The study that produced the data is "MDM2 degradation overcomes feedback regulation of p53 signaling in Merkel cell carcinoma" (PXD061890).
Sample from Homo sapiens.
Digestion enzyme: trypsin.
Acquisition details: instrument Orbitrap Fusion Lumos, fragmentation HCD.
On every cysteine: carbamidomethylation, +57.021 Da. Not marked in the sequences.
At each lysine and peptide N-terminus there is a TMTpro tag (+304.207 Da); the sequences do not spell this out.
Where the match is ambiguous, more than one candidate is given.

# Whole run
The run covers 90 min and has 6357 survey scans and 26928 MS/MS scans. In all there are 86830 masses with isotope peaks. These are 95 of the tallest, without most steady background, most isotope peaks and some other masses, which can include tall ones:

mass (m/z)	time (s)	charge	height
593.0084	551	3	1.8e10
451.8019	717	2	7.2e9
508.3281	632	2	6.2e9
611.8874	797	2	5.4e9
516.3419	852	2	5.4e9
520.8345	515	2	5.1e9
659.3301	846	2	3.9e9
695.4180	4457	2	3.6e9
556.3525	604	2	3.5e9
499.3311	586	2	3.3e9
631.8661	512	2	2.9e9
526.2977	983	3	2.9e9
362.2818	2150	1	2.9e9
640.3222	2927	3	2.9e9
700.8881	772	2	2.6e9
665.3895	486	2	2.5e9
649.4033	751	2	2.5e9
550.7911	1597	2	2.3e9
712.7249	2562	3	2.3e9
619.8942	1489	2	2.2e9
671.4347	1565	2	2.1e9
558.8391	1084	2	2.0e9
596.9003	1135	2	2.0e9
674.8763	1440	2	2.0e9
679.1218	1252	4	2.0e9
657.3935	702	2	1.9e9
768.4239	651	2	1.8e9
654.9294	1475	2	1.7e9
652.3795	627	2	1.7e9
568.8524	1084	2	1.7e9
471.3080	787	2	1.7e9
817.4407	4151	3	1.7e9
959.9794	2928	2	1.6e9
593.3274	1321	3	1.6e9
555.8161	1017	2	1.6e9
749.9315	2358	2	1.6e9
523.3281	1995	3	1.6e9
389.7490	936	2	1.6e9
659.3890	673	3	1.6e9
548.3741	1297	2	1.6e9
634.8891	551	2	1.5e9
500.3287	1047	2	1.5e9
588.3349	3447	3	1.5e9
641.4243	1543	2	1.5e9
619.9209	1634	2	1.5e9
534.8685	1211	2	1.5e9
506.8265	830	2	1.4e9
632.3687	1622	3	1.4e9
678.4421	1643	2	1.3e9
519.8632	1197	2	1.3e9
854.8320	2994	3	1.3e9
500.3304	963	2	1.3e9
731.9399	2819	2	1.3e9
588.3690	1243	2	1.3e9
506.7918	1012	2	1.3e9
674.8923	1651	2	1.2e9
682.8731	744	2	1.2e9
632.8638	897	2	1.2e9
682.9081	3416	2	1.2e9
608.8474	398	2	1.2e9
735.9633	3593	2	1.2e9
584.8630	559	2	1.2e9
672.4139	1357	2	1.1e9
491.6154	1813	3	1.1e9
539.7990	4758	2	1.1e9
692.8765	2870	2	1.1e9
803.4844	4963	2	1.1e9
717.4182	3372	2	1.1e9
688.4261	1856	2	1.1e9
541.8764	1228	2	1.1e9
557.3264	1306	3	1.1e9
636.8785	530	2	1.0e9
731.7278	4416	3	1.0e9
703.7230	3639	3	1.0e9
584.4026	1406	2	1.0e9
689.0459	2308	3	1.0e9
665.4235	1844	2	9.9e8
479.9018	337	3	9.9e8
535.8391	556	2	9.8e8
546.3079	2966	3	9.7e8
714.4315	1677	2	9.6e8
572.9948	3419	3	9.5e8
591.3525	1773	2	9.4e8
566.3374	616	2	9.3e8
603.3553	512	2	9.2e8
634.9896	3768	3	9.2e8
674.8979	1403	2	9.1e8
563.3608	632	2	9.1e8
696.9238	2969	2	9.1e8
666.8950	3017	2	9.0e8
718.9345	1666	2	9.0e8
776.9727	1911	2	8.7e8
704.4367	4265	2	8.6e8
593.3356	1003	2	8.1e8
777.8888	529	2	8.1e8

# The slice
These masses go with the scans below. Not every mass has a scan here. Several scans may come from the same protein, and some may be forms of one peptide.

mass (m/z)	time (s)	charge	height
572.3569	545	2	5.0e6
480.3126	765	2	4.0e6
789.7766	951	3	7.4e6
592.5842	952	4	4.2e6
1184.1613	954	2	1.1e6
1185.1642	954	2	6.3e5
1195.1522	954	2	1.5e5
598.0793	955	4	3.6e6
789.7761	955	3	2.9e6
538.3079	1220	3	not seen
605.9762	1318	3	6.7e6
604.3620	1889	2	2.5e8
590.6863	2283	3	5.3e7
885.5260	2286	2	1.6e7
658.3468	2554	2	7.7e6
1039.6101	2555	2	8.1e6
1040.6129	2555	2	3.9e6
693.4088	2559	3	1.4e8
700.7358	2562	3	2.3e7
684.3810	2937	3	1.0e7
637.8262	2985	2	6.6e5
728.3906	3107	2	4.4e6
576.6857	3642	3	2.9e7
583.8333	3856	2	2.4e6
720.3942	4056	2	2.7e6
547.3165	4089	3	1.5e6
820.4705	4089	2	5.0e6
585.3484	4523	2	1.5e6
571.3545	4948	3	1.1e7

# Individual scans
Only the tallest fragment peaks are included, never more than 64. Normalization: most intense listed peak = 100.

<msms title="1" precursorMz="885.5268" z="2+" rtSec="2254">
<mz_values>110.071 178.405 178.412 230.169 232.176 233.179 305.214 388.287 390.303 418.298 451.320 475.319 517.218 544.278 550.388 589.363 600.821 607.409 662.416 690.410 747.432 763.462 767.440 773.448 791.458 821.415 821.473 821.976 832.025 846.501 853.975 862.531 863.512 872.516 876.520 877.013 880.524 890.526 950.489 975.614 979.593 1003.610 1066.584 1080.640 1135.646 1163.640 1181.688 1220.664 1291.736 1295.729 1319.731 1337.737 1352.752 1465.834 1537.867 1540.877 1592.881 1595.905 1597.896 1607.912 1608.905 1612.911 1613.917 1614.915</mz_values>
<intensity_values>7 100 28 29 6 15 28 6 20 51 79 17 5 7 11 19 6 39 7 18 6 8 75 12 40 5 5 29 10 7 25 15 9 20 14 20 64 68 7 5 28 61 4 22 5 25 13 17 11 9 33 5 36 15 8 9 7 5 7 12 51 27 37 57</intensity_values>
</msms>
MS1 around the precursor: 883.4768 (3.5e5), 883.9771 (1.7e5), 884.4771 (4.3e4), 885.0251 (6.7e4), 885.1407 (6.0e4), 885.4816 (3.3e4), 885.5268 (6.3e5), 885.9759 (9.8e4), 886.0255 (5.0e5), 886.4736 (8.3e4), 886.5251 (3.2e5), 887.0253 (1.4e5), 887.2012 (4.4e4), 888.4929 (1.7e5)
Peak assignments:
m/z 451.32: y1
m/z 550.39: y2
m/z 607.41: y3
m/z 767.44: y4
m/z 880.52: y5
m/z 979.59: y6
m/z 1080.64: y7
m/z 1181.69: y8
m/z 1295.73: y9
m/z 1352.75: y10
m/z 418.30: b1
m/z 475.32: b2
m/z 589.36: b3
m/z 690.41: b4
m/z 791.46: b5
m/z 890.53: b6
m/z 1003.61: b7
m/z 1163.64: b8
m/z 1220.66: b9
m/z 1319.73: b10
m/z 773.45: b5-H2O
m/z 872.52: b6-H2O
m/z 390.30: a1
m/z 662.42: a4
m/z 763.46: a5
m/z 862.53: a6
m/z 975.61: a7
m/z 1135.65: a8
m/z 1291.74: a10
m/z 876.52: p-H2O²⁺
m/z 877.01: p-NH3²⁺
m/z 305.21: cleaved tag
Ranked matches:
1. LGNTTVICGVK, confident

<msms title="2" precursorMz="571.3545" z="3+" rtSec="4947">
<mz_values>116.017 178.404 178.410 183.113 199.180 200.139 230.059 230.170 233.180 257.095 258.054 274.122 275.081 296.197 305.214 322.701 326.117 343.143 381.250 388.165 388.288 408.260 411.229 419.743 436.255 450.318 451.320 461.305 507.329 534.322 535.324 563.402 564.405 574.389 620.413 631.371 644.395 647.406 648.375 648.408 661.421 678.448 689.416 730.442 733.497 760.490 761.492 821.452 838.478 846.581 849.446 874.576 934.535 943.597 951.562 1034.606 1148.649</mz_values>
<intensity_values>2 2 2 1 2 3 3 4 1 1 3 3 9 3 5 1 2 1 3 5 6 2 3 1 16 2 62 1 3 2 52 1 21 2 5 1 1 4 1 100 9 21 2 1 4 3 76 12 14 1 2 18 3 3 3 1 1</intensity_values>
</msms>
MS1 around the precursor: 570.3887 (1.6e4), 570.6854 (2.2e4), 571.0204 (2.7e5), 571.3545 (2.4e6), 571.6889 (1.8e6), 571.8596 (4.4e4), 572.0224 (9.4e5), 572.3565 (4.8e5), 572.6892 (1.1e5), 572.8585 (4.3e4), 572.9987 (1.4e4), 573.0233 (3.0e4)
Peak assignments:
m/z 451.32: y1
m/z 564.41: y2
m/z 678.45: y3
m/z 838.48: y4
m/z 419.74: y4²⁺
m/z 951.56: y5
m/z 436.26: b1
m/z 535.32: b2
m/z 648.41: b3
m/z 761.49: b4
m/z 874.58: b5
m/z 1034.61: b6
m/z 1148.65: b7
m/z 661.42: y3-NH3
m/z 821.45: y4-NH3
m/z 411.23: y4-NH3²⁺
m/z 934.54: y5-NH3
m/z 408.26: a1
m/z 507.33: a2
m/z 620.41: a3
m/z 733.50: a4
m/z 846.58: a5
m/z 274.12: internal LC
m/z 275.08: internal CN
m/z 388.17: internal LCN
m/z 305.21: cleaved tag
Ranked matches:
1. MVILLCNLK, confident

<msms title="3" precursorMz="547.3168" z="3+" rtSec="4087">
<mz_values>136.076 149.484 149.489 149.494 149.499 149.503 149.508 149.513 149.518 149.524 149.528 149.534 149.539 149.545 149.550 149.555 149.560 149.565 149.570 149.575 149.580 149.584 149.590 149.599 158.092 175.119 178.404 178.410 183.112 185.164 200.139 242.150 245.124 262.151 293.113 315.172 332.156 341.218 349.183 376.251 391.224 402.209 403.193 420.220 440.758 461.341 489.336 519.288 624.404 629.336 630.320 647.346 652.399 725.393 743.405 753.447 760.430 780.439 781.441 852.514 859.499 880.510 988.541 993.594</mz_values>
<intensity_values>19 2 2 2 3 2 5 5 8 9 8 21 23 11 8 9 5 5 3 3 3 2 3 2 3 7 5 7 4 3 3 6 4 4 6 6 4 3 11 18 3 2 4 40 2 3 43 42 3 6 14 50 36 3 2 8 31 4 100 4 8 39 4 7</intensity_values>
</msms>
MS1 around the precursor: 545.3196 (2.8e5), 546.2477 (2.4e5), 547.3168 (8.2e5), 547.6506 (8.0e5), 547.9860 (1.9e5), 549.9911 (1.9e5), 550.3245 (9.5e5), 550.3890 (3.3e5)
Peak assignments:
m/z 175.12: y1
m/z 262.15: y2
m/z 349.18: y3
m/z 420.22: y4
m/z 519.29: y5
m/z 647.35: y6
m/z 760.43: y7
m/z 859.50: y8
m/z 988.54: y9
m/z 376.25: b1
m/z 489.34: b2
m/z 652.40: b3
m/z 781.44: b4
m/z 880.51: b5
m/z 993.59: b6
m/z 158.09: y1-NH3
m/z 245.12: y2-NH3
m/z 332.16: y3-NH3
m/z 402.21: y4-H2O
m/z 403.19: y4-NH3
m/z 629.34: y6-H2O
m/z 630.32: y6-NH3
m/z 315.17: y6-H2O²⁺
m/z 743.41: y7-NH3
m/z 461.34: a2
m/z 624.40: a3
m/z 753.45: a4
m/z 852.51: a5
m/z 242.15: internal LQ
m/z 293.11: internal YE
m/z 341.22: internal VLQ
m/z 136.08: immonium Y
Ranked matches:
1. AIYEVLQVASSR, confident

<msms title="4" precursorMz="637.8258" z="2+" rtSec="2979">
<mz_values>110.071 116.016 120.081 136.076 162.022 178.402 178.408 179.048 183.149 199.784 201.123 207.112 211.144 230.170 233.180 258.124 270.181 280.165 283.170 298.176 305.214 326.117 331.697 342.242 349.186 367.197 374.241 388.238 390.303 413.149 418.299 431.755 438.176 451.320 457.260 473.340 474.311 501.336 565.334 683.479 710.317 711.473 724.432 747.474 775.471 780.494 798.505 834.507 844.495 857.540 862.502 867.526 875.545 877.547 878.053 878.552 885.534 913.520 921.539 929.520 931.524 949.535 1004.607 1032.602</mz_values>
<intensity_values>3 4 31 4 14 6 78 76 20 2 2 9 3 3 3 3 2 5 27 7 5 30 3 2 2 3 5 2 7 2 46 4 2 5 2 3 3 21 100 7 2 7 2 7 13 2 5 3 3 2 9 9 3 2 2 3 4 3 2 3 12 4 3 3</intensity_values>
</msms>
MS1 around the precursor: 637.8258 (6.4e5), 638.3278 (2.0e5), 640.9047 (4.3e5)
Peak assignments:
m/z 179.05: y1
m/z 326.12: y2
m/z 413.15: y3
m/z 710.32: y6
m/z 418.30: b1
m/z 565.33: b2
m/z 775.47: b4
m/z 862.50: b5
m/z 949.54: b6
m/z 501.34: b2-CH4SO
m/z 711.47: b4-CH4SO
m/z 798.51: b5-CH4SO
m/z 844.50: b5-H2O
m/z 885.53: b6-CH4SO
m/z 931.52: b6-H2O
m/z 1032.60: b7-CH4SO
m/z 390.30: a1
m/z 747.47: a4
m/z 834.51: a5
m/z 921.54: a6
m/z 183.15: internal PL-CO
m/z 201.12: internal LS
m/z 211.14: internal PL
m/z 280.17: internal PLS-H2O
m/z 298.18: internal PLS
m/z 120.08: immonium F
m/z 305.21: cleaved tag
Ranked matches:
1. LM(+15.99)PLSSFC, confident

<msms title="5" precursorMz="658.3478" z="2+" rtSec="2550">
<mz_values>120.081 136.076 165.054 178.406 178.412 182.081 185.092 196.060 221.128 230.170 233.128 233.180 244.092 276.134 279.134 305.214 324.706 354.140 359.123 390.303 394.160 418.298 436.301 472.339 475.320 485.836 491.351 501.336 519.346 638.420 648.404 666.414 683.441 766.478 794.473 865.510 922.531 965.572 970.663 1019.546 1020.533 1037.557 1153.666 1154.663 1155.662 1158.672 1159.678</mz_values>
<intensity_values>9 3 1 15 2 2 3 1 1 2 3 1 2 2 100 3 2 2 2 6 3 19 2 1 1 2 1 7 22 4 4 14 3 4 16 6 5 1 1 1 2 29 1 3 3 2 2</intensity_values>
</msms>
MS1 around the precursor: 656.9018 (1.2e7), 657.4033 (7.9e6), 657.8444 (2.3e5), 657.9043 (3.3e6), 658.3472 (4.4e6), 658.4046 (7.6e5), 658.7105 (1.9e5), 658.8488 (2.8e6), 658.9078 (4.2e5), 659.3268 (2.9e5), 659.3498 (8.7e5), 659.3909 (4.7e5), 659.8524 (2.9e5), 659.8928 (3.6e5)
Peak assignments:
m/z 182.08: y1
m/z 279.13: y2
m/z 394.16: y3
m/z 418.30: b1
m/z 519.35: b2
m/z 666.41: b3
m/z 794.47: b4
m/z 865.51: b5
m/z 922.53: b6
m/z 1037.56: b7
m/z 501.34: b2-H2O
m/z 648.40: b3-H2O
m/z 1019.55: b7-H2O
m/z 1020.53: b7-NH3
m/z 390.30: a1
m/z 491.35: a2
m/z 638.42: a3
m/z 766.48: a4
m/z 244.09: internal AGD
m/z 276.13: internal FQ
m/z 120.08: immonium F
m/z 136.08: immonium Y
m/z 305.21: cleaved tag
Ranked matches:
1. LTFQAGDPY, confident

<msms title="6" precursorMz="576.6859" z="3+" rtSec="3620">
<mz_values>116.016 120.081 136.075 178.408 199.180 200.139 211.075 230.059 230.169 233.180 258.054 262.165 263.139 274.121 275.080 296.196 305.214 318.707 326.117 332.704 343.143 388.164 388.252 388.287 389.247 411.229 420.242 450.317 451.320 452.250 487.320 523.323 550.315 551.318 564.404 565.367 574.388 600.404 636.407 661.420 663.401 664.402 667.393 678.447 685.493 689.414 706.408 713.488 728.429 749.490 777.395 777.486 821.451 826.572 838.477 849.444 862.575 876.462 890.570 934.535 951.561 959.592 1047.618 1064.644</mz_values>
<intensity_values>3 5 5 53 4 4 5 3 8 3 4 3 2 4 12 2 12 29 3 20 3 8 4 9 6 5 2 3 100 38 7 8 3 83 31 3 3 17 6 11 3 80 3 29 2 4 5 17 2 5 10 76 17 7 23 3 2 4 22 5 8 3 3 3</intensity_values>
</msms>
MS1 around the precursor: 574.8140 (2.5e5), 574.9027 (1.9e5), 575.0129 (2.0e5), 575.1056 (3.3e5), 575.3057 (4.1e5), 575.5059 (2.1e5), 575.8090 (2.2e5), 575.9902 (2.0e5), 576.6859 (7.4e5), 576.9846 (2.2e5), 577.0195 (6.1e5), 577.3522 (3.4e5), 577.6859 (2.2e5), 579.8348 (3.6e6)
Relative to scan 2, the neutral mass is about 15.99 Da heavier. The peaks in common include scan 2's y1, y2, y3, y4 and y5. Moved by the same mass: scan 2's b1 to 452.25, b2 to 551.32, b3 to 664.40, b4 to 777.49, b5 to 890.57.
Peak assignments:
m/z 451.32: y1
m/z 564.40: y2
m/z 678.45: y3
m/z 838.48: y4
m/z 951.56: y5
m/z 1064.64: y6
m/z 452.25: b1
m/z 551.32: b2
m/z 664.40: b3
m/z 777.49: b4
m/z 890.57: b5
m/z 661.42: y3-NH3
m/z 821.45: y4-NH3
m/z 411.23: y4-NH3²⁺
m/z 934.54: y5-NH3
m/z 1047.62: y6-NH3
m/z 487.32: b2-CH4SO
m/z 600.40: b3-CH4SO
m/z 713.49: b4-CH4SO
m/z 826.57: b5-CH4SO
m/z 523.32: a2
m/z 636.41: a3
m/z 749.49: a4
m/z 862.58: a5
m/z 274.12: internal LC
m/z 275.08: internal CN
m/z 388.16: internal LCN
m/z 305.21: cleaved tag
Ranked matches:
1. M(+15.99)VILLCNLK, confident

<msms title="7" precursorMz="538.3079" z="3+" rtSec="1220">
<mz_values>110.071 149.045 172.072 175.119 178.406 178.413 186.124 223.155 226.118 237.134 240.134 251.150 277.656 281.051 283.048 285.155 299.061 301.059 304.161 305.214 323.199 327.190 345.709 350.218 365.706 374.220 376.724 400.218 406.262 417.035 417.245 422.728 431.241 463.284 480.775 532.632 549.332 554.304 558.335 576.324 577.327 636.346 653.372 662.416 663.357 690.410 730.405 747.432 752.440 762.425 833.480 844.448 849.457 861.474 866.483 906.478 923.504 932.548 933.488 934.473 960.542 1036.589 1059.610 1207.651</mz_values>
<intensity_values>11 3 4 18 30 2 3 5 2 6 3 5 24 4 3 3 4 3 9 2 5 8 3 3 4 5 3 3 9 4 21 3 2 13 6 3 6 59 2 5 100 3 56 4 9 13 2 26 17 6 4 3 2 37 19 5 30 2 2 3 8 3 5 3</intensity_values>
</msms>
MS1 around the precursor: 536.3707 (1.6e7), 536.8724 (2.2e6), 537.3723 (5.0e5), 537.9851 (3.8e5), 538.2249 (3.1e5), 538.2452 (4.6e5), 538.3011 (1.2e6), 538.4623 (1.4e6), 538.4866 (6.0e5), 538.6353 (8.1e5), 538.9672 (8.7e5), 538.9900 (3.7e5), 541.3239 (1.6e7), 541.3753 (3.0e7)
Peak assignments:
m/z 175.12: y1
m/z 304.16: y2
m/z 417.25: y3
m/z 554.30: y4
m/z 277.66: y4²⁺
m/z 653.37: y5
m/z 327.19: y5²⁺
m/z 752.44: y6
m/z 376.72: y6²⁺
m/z 866.48: y7
m/z 923.50: y8
m/z 1036.59: y9
m/z 1207.65: y11
m/z 406.26: b1
m/z 463.28: b2
m/z 577.33: b3
m/z 690.41: b4
m/z 747.43: b5
m/z 861.47: b6
m/z 960.54: b7
m/z 1059.61: b8
m/z 400.22: y3-NH3
m/z 636.35: y5-NH3
m/z 849.46: y7-NH3
m/z 906.48: y8-NH3
m/z 730.41: b5-NH3
m/z 844.45: b6-NH3
m/z 549.33: a3
m/z 662.42: a4
m/z 833.48: a6
m/z 932.55: a7
m/z 532.63: p-NH3³⁺
m/z 172.07: internal GN
m/z 223.16: internal HI-CO
m/z 237.13: internal VH
m/z 251.15: internal HI
m/z 285.16: internal GNL
m/z 350.22: internal VHI
m/z 110.07: immonium H
m/z 305.21: cleaved tag
Ranked matches:
1. TGNLGNVVHIER, confident

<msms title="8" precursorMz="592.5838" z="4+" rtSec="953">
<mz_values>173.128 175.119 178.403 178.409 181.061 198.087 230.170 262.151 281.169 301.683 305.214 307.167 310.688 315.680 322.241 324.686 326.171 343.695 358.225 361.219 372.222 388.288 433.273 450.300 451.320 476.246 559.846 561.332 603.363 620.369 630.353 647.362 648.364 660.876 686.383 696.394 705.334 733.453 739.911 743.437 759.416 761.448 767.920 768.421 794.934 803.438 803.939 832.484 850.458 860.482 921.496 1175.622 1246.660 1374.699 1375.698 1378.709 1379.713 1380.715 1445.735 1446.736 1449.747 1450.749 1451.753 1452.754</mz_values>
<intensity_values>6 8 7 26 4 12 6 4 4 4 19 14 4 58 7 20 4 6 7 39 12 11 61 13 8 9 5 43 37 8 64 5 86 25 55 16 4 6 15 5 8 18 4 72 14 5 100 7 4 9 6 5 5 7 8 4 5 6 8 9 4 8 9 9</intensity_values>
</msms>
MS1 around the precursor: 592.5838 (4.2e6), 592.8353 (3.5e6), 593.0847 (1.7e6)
Peak assignments:
m/z 175.12: y1
m/z 262.15: y2
m/z 361.22: y3
m/z 476.25: y4
m/z 686.38: y6
m/z 343.70: y6²⁺
m/z 559.85: y7²⁺
m/z 603.36: y8²⁺
m/z 660.88: y9²⁺
m/z 696.39: y10²⁺
m/z 739.91: y11²⁺
m/z 768.42: y12²⁺
m/z 803.94: y13²⁺
m/z 860.48: y14²⁺
m/z 433.27: b1
m/z 561.33: b2
m/z 648.36: b3
m/z 761.45: b4
m/z 832.48: b5
m/z 759.42: y12-H2O²⁺
m/z 794.93: y13-H2O²⁺
m/z 630.35: b3-H2O
m/z 743.44: b4-H2O
m/z 620.37: a3
m/z 733.45: a4
m/z 326.17: internal PID
m/z 305.21: cleaved tag
Ranked matches:
1. QQSIAGSADSKPIDVSR, confident

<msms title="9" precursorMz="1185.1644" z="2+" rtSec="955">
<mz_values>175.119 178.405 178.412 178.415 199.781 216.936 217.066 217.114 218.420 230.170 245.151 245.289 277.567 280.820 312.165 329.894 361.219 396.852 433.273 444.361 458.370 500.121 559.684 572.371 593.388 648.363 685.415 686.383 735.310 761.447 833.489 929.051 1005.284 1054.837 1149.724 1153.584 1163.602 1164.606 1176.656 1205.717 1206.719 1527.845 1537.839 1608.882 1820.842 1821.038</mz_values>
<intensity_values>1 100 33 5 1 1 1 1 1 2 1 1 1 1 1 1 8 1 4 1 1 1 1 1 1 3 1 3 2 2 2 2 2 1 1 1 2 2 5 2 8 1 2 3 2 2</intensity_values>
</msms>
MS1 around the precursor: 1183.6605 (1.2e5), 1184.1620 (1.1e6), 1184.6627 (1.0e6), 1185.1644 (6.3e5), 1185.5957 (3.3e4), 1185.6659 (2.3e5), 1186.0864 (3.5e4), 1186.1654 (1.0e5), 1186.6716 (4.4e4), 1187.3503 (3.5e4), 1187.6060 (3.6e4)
Peak assignments:
m/z 175.12: y1
m/z 361.22: y3
m/z 686.38: y6
m/z 1205.72: y8
m/z 433.27: b1
m/z 648.36: b3
m/z 761.45: b4
m/z 1206.72: y8 13C
Ranked matches:
1. QQSIAGSADSKPIDVSR at M+2, probable

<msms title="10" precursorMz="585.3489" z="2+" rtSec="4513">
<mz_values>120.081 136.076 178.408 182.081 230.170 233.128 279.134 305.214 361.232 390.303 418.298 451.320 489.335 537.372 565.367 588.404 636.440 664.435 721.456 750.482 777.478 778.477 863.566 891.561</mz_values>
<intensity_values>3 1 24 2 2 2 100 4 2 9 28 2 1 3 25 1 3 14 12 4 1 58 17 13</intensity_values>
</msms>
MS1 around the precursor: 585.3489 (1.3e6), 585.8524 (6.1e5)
Peak assignments:
m/z 182.08: y1
m/z 279.13: y2
m/z 418.30: b1
m/z 565.37: b2
m/z 664.44: b3
m/z 721.46: b4
m/z 778.48: b5
m/z 891.56: b6
m/z 390.30: a1
m/z 537.37: a2
m/z 636.44: a3
m/z 750.48: a5
m/z 863.57: a6
m/z 120.08: immonium F
m/z 136.08: immonium Y
m/z 305.21: cleaved tag
Ranked matches:
1. IFVGGLPY, confident

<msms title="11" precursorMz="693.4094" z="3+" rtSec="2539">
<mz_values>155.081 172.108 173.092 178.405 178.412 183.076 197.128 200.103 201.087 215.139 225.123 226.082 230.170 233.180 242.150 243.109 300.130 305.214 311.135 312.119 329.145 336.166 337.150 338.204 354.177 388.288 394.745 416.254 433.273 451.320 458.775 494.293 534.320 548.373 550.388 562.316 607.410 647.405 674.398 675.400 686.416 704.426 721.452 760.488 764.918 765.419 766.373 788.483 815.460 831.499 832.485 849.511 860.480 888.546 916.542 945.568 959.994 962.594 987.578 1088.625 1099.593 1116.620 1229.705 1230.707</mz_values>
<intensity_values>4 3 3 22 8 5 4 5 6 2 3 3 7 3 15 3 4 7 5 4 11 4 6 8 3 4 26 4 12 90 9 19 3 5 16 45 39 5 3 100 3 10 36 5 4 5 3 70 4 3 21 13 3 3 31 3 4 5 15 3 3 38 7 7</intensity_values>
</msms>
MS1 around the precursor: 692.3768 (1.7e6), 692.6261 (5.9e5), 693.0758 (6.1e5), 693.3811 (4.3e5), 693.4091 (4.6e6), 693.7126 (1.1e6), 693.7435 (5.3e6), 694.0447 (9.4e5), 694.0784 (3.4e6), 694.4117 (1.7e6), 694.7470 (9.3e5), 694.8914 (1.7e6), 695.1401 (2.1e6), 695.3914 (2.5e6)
Peak assignments:
m/z 451.32: y1
m/z 550.39: y2
m/z 607.41: y3
m/z 721.45: y4
m/z 849.51: y5
m/z 962.59: y6
m/z 433.27: b1
m/z 562.32: b2
m/z 675.40: b3
m/z 788.48: b4
m/z 916.54: b5
m/z 987.58: b6
m/z 1116.62: b7
m/z 1229.71: b8
m/z 704.43: y4-NH3
m/z 832.49: y5-NH3
m/z 945.57: y6-NH3
m/z 1099.59: b7-NH3
m/z 534.32: a2
m/z 647.41: a3
m/z 760.49: a4
m/z 888.55: a5
m/z 1088.63: a7
m/z 172.11: internal QA-CO
m/z 173.09: internal AE-CO
m/z 183.08: internal AE-H2O
m/z 200.10: internal QA
m/z 201.09: internal AE
m/z 242.15: internal IQ
m/z 243.11: internal QN
m/z 300.13: internal QNG
m/z 311.14: internal QAE-H2O
m/z 329.15: internal QAE
m/z 305.21: cleaved tag
m/z 1230.71: b8 13C
Ranked matches:
1. QELIQAEIQNGVK, confident

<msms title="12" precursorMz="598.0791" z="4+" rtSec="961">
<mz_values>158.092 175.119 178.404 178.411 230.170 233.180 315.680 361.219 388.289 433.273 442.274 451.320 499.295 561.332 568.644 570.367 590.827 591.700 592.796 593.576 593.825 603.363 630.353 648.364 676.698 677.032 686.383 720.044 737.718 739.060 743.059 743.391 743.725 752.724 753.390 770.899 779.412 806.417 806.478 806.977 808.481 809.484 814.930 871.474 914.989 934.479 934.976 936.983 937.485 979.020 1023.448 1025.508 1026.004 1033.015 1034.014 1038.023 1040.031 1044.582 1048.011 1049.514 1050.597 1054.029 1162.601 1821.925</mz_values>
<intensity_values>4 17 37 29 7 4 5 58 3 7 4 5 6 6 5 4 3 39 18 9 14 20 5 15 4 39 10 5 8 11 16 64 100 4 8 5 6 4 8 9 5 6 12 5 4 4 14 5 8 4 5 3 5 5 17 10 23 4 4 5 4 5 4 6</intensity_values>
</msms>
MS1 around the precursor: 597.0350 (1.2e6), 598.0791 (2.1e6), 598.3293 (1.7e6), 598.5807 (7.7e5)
Against scan 8, this peptide measures about 21.98 Da heavier. Recurring here: that scan's b1, b2, b3, y1, y3, y6 and y8²⁺. Shifted by that mass, divided by the ion's charge: scan 8's y12²⁺ to 779.41, y13²⁺ to 814.93, y14²⁺ to 871.47.
Peak assignments:
m/z 175.12: y1
m/z 361.22: y3
m/z 686.38: y6
m/z 603.36: y8²⁺
m/z 779.41: y12²⁺
m/z 814.93: y13²⁺
m/z 871.47: y14²⁺
m/z 914.99: y15²⁺
m/z 979.02: y16²⁺
m/z 433.27: b1
m/z 561.33: b2
m/z 648.36: b3
m/z 158.09: y1-NH3
m/z 770.90: y12-NH3²⁺
m/z 806.42: y13-NH3²⁺
m/z 630.35: b3-H2O
m/z 593.58: p-H2O⁴⁺
m/z 593.83: p-NH3⁴⁺
Ranked matches:
1. QQSIAGSADSKPIDVSR, carrying a sodium ion in place of a proton (+21.982 Da) at an undetermined site, probable

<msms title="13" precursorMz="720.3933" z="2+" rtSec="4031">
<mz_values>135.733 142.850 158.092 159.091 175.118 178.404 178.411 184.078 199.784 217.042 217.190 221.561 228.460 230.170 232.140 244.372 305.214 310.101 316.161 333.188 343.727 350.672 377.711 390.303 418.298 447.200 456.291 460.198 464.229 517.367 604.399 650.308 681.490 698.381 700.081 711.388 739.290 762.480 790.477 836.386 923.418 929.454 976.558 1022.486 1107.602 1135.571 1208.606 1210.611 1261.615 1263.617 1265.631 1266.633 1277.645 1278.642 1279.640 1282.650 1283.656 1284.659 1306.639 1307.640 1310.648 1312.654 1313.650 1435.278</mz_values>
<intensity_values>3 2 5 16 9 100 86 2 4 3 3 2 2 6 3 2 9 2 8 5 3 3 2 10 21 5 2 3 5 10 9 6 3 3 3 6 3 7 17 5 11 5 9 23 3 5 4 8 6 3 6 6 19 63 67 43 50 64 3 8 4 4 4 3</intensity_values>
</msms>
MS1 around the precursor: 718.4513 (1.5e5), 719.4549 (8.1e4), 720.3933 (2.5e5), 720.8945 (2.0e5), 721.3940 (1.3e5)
Peak assignments:
m/z 175.12: y1
m/z 232.14: y2
m/z 333.19: y3
m/z 464.23: y4
m/z 650.31: y5
m/z 836.39: y6
m/z 923.42: y7
m/z 1022.49: y8
m/z 418.30: b1
m/z 517.37: b2
m/z 604.40: b3
m/z 790.48: b4
m/z 976.56: b5
m/z 1107.60: b6
m/z 158.09: y1-NH3
m/z 316.16: y3-NH3
m/z 447.20: y4-NH3
m/z 390.30: a1
m/z 762.48: a4
m/z 711.39: p-H2O²⁺
m/z 460.20: internal SWW
m/z 159.09: immonium W
m/z 305.21: cleaved tag
Ranked matches:
1. IVSWWMTGR, confident

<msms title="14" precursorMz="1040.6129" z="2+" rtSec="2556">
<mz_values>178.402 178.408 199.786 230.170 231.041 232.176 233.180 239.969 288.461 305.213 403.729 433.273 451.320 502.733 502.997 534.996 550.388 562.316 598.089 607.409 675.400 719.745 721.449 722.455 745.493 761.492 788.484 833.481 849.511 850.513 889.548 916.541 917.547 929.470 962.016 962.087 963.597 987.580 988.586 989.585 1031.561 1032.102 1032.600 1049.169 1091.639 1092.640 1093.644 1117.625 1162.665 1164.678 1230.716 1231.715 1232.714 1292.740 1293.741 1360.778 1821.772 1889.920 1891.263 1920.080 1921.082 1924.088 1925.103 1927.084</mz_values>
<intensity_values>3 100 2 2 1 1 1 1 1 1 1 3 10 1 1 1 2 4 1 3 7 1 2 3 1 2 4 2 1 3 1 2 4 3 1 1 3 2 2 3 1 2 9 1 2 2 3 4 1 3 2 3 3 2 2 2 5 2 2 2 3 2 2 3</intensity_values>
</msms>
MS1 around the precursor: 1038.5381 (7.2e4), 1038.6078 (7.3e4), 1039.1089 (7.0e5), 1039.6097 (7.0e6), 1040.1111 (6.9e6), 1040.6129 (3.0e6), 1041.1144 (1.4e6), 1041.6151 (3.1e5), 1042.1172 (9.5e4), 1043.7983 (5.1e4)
Peak assignments:
m/z 451.32: y1
m/z 550.39: y2
m/z 607.41: y3
m/z 721.45: y4
m/z 849.51: y5
m/z 1091.64: y7
m/z 1162.67: y8
m/z 433.27: b1
m/z 562.32: b2
m/z 675.40: b3
m/z 788.48: b4
m/z 916.54: b5
m/z 987.58: b6
m/z 305.21: cleaved tag
m/z 722.46: y4 13C
m/z 850.51: y5 13C
m/z 917.55: b5 13C
m/z 988.59: b6 13C
m/z 989.59: b6 13C2
m/z 1092.64: y7 13C
m/z 1093.64: y7 13C2
Ranked matches:
1. QELIQAEIQNGVK at M+2, confident

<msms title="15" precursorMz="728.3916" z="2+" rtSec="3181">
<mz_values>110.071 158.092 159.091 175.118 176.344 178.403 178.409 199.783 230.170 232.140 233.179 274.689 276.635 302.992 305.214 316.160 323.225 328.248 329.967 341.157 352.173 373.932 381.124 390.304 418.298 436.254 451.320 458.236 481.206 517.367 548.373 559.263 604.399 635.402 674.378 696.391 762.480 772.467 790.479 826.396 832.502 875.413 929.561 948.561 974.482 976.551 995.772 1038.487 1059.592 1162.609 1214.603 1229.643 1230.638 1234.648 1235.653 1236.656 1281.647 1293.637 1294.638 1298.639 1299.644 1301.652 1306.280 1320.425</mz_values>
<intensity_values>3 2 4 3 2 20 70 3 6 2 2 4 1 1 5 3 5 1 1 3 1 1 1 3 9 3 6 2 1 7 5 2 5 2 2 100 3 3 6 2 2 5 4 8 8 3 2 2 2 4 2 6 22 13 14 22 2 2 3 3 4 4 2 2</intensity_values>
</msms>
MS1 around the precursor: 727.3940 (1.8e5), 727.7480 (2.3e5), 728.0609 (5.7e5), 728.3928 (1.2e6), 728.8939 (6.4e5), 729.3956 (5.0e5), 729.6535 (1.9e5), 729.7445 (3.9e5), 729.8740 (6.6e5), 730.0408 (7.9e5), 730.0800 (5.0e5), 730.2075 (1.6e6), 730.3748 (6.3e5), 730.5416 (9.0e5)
Relative to scan 13, this peptide measures about 16.00 Da heavier. Recurring here: scan 13's b1, b2, b3, b4, b5, y1 and y2. Moved by the same mass: that scan's y8 to 1038.49.
Peak assignments:
m/z 175.12: y1
m/z 232.14: y2
m/z 1038.49: y8
m/z 418.30: b1
m/z 517.37: b2
m/z 604.40: b3
m/z 790.48: b4
m/z 976.55: b5
m/z 1281.65: b8
m/z 158.09: y1-NH3
m/z 316.16: y3-NH3
m/z 875.41: y7-CH4SO
m/z 974.48: y8-CH4SO
m/z 772.47: b4-H2O
m/z 1059.59: b6-CH4SO
m/z 390.30: a1
m/z 762.48: a4
m/z 948.56: a5
m/z 696.39: p-CH4SO²⁺
m/z 159.09: immonium W
m/z 305.21: cleaved tag
Ranked matches:
1. IVSWWM(+15.99)TGR, probable

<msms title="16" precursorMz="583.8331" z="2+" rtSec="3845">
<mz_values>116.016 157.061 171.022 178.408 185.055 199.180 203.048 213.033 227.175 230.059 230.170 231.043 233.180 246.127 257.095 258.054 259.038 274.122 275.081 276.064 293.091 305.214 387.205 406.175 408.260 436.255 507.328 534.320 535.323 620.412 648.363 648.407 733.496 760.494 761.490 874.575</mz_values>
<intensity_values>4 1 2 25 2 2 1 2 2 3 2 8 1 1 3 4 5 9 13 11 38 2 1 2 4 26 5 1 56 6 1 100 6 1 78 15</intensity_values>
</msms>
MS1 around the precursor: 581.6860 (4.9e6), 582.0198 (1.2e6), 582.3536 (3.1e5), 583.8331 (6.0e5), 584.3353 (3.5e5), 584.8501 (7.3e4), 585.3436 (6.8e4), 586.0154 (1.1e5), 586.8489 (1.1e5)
Compared with scan 2, this peptide measures about 545.39 Da lighter. Shared peaks include that scan's b1, b2, b3, b4 and b5. Moved by the same mass: scan 2's y4 to 293.09 (y2 here), y5 to 406.18 (y3 here).
Peak assignments:
m/z 293.09: y2
m/z 406.18: y3
m/z 436.26: b1
m/z 535.32: b2
m/z 648.41: b3
m/z 761.49: b4
m/z 874.58: b5
m/z 275.08: y2-H2O
m/z 276.06: y2-NH3
m/z 408.26: a1
m/z 507.33: a2
m/z 620.41: a3
m/z 733.50: a4
m/z 199.18: internal IL-CO
m/z 227.18: internal IL
m/z 246.13: internal LC-CO
m/z 274.12: internal LC
m/z 387.21: internal LLC
m/z 305.21: cleaved tag
Ranked matches:
1. MVILLCN, probable

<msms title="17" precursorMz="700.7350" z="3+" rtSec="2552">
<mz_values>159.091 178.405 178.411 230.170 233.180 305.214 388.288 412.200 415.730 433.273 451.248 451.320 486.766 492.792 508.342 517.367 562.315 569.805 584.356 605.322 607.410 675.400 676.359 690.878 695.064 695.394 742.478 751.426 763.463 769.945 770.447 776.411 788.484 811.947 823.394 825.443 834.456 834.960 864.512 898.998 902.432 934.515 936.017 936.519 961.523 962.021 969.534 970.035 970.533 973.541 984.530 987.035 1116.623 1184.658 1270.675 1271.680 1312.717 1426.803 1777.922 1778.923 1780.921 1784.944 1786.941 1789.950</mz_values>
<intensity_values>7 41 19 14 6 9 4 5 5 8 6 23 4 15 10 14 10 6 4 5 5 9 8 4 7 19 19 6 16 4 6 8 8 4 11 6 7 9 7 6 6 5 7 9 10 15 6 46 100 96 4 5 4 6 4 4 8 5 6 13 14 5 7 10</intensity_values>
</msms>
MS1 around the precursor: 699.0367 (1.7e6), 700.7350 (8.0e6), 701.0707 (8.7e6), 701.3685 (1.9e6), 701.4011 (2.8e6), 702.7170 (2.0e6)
Peak assignments: nothing assigned
Ranked matches: unassigned

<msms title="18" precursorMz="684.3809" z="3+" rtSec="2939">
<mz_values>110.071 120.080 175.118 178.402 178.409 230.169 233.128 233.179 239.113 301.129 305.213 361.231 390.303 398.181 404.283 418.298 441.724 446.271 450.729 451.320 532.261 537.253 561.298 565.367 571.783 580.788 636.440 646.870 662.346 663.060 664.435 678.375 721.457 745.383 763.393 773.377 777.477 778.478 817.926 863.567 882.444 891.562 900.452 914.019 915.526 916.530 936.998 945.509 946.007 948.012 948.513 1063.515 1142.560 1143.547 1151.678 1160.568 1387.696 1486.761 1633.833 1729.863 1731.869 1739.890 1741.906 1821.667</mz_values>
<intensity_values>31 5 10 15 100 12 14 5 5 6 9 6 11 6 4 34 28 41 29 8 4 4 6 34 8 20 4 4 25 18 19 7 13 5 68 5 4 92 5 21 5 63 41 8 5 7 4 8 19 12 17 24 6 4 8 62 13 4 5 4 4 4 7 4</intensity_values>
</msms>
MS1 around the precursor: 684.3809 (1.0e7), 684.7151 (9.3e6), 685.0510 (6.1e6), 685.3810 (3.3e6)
Compared with scan 10, the neutral mass is about 881.44 Da heavier. The peaks in common include that scan's b1, b2, b3, b4, b5 and b6. Shifted by that mass: that scan's y1 to 1063.52 (y9 here), y2 to 1160.57 (y10 here).
Peak assignments:
m/z 175.12: y1
m/z 446.27: y4
m/z 561.30: y5
m/z 662.35: y6
m/z 763.39: y7
m/z 900.45: y8
m/z 450.73: y8²⁺
m/z 1063.52: y9
m/z 532.26: y9²⁺
m/z 1160.57: y10
m/z 580.79: y10²⁺
m/z 1387.70: y13
m/z 1486.76: y14
m/z 1633.83: y15
m/z 418.30: b1
m/z 565.37: b2
m/z 664.44: b3
m/z 721.46: b4
m/z 778.48: b5
m/z 891.56: b6
m/z 1151.68: b8
m/z 745.38: y7-H2O
m/z 882.44: y8-H2O
m/z 441.72: y8-H2O²⁺
m/z 1142.56: y10-H2O
m/z 1143.55: y10-NH3
m/z 571.78: y10-H2O²⁺
m/z 390.30: a1
m/z 636.44: a3
m/z 863.57: a6
m/z 678.38: p-H2O³⁺
m/z 239.11: internal HT
m/z 301.13: internal YH
m/z 398.18: internal PYH
m/z 110.07: immonium H
m/z 120.08: immonium F
m/z 305.21: cleaved tag
Ranked matches:
1. IFVGGLPYHTTDASLR, confident

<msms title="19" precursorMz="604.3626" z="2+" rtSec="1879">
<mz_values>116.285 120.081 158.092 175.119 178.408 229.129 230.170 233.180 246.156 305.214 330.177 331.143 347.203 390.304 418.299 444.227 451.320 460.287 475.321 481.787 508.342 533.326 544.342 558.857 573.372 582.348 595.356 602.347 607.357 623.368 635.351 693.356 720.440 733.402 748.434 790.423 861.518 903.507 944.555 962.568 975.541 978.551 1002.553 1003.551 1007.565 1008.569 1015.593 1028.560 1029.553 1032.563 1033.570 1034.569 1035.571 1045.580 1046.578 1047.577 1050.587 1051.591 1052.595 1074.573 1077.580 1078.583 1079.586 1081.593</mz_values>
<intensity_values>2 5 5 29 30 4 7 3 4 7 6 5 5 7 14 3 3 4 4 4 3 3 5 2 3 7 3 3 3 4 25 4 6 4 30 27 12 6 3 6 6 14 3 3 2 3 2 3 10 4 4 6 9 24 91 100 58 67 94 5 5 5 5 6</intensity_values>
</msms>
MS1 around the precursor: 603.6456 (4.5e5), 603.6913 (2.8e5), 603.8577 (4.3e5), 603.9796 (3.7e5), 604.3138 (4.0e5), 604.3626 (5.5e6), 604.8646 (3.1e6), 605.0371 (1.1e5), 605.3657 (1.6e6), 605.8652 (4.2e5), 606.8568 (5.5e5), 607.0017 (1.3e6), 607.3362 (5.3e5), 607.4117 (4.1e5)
Peak assignments:
m/z 175.12: y1
m/z 246.16: y2
m/z 347.20: y3
m/z 460.29: y4
m/z 573.37: y5
m/z 733.40: y6
m/z 790.42: y7
m/z 418.30: b1
m/z 475.32: b2
m/z 635.35: b3
m/z 748.43: b4
m/z 861.52: b5
m/z 962.57: b6
m/z 158.09: y1-NH3
m/z 229.13: y2-NH3
m/z 330.18: y3-NH3
m/z 944.56: b6-H2O
m/z 1015.59: b7-H2O
m/z 390.30: a1
m/z 607.36: a3
m/z 720.44: a4
m/z 595.36: p-H2O²⁺
m/z 331.14: internal GCI
m/z 444.23: internal GCII
m/z 305.21: cleaved tag
Ranked matches:
1. IGCIITAR, confident

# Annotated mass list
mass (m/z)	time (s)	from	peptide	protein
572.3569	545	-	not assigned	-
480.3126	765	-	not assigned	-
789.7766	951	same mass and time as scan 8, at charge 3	QQSIAGSADSKPIDVSR	AIMP1
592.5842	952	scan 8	QQSIAGSADSKPIDVSR	AIMP1
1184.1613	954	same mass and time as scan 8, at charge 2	QQSIAGSADSKPIDVSR	AIMP1
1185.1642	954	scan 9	QQSIAGSADSKPIDVSR at M+2	AIMP1
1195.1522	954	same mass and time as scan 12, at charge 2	QQSIAGSADSKPIDVSR, carrying a sodium ion in place of a proton (+21.982 Da) at an undetermined site	AIMP1
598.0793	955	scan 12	QQSIAGSADSKPIDVSR, carrying a sodium ion in place of a proton (+21.982 Da) at an undetermined site	AIMP1
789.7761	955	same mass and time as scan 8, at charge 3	QQSIAGSADSKPIDVSR	AIMP1
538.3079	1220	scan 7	TGNLGNVVHIER	RPL22L1
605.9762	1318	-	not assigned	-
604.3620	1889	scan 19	IGCIITAR	AIMP1
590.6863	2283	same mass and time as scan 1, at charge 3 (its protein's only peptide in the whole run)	LGNTTVICGVK	EXOSC8 (rests on one peptide)
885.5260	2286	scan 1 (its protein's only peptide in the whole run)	LGNTTVICGVK	EXOSC8 (rests on one peptide)
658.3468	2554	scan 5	LTFQAGDPY	DNMT3A
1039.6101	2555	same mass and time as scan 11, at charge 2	QELIQAEIQNGVK	AIMP1
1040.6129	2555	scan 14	QELIQAEIQNGVK at M+2	AIMP1
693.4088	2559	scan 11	QELIQAEIQNGVK	AIMP1
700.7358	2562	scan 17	not assigned	-
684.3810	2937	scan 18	IFVGGLPYHTTDASLR	RBM24 (or a close relative)
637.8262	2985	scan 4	LM(+15.99)PLSSFC	DNMT3A
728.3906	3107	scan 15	IVSWWM(+15.99)TGR	DNMT3A
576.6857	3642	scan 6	M(+15.99)VILLCNLK	AIMP1
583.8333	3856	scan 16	MVILLCN	AIMP1
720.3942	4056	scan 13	IVSWWMTGR	DNMT3A
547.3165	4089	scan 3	AIYEVLQVASSR	DNMT3A
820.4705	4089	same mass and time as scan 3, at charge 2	AIYEVLQVASSR	DNMT3A
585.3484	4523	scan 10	IFVGGLPY	RBM24 (or a close relative)
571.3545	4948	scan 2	MVILLCNLK	AIMP1

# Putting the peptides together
- Scans 2, 6, 8, 9, 11, 12, 14, 16 and 19: 5 peptides of Aminoacyl tRNA synthase complex-interacting multifunctional protein 1 (AIMP1, Q12904). These scans cover residues 64-76, 138-154, 159-166 and 206-214 of its 312 residues.
- Scans 3, 4, 5, 13 and 15: 4 peptides of DNA (cytosine-5)-methyltransferase 3A (DNMT3A, Q9Y6K1). These scans cover residues 188-196, 310-318, 344-351 and 368-379 of its 912 residues.
- Scans 10 and 18: 2 peptides of RNA-binding protein 24 (RBM24, Q9BX46). These scans cover residues 13-28 of its 236 residues. Each could also come from a close relative.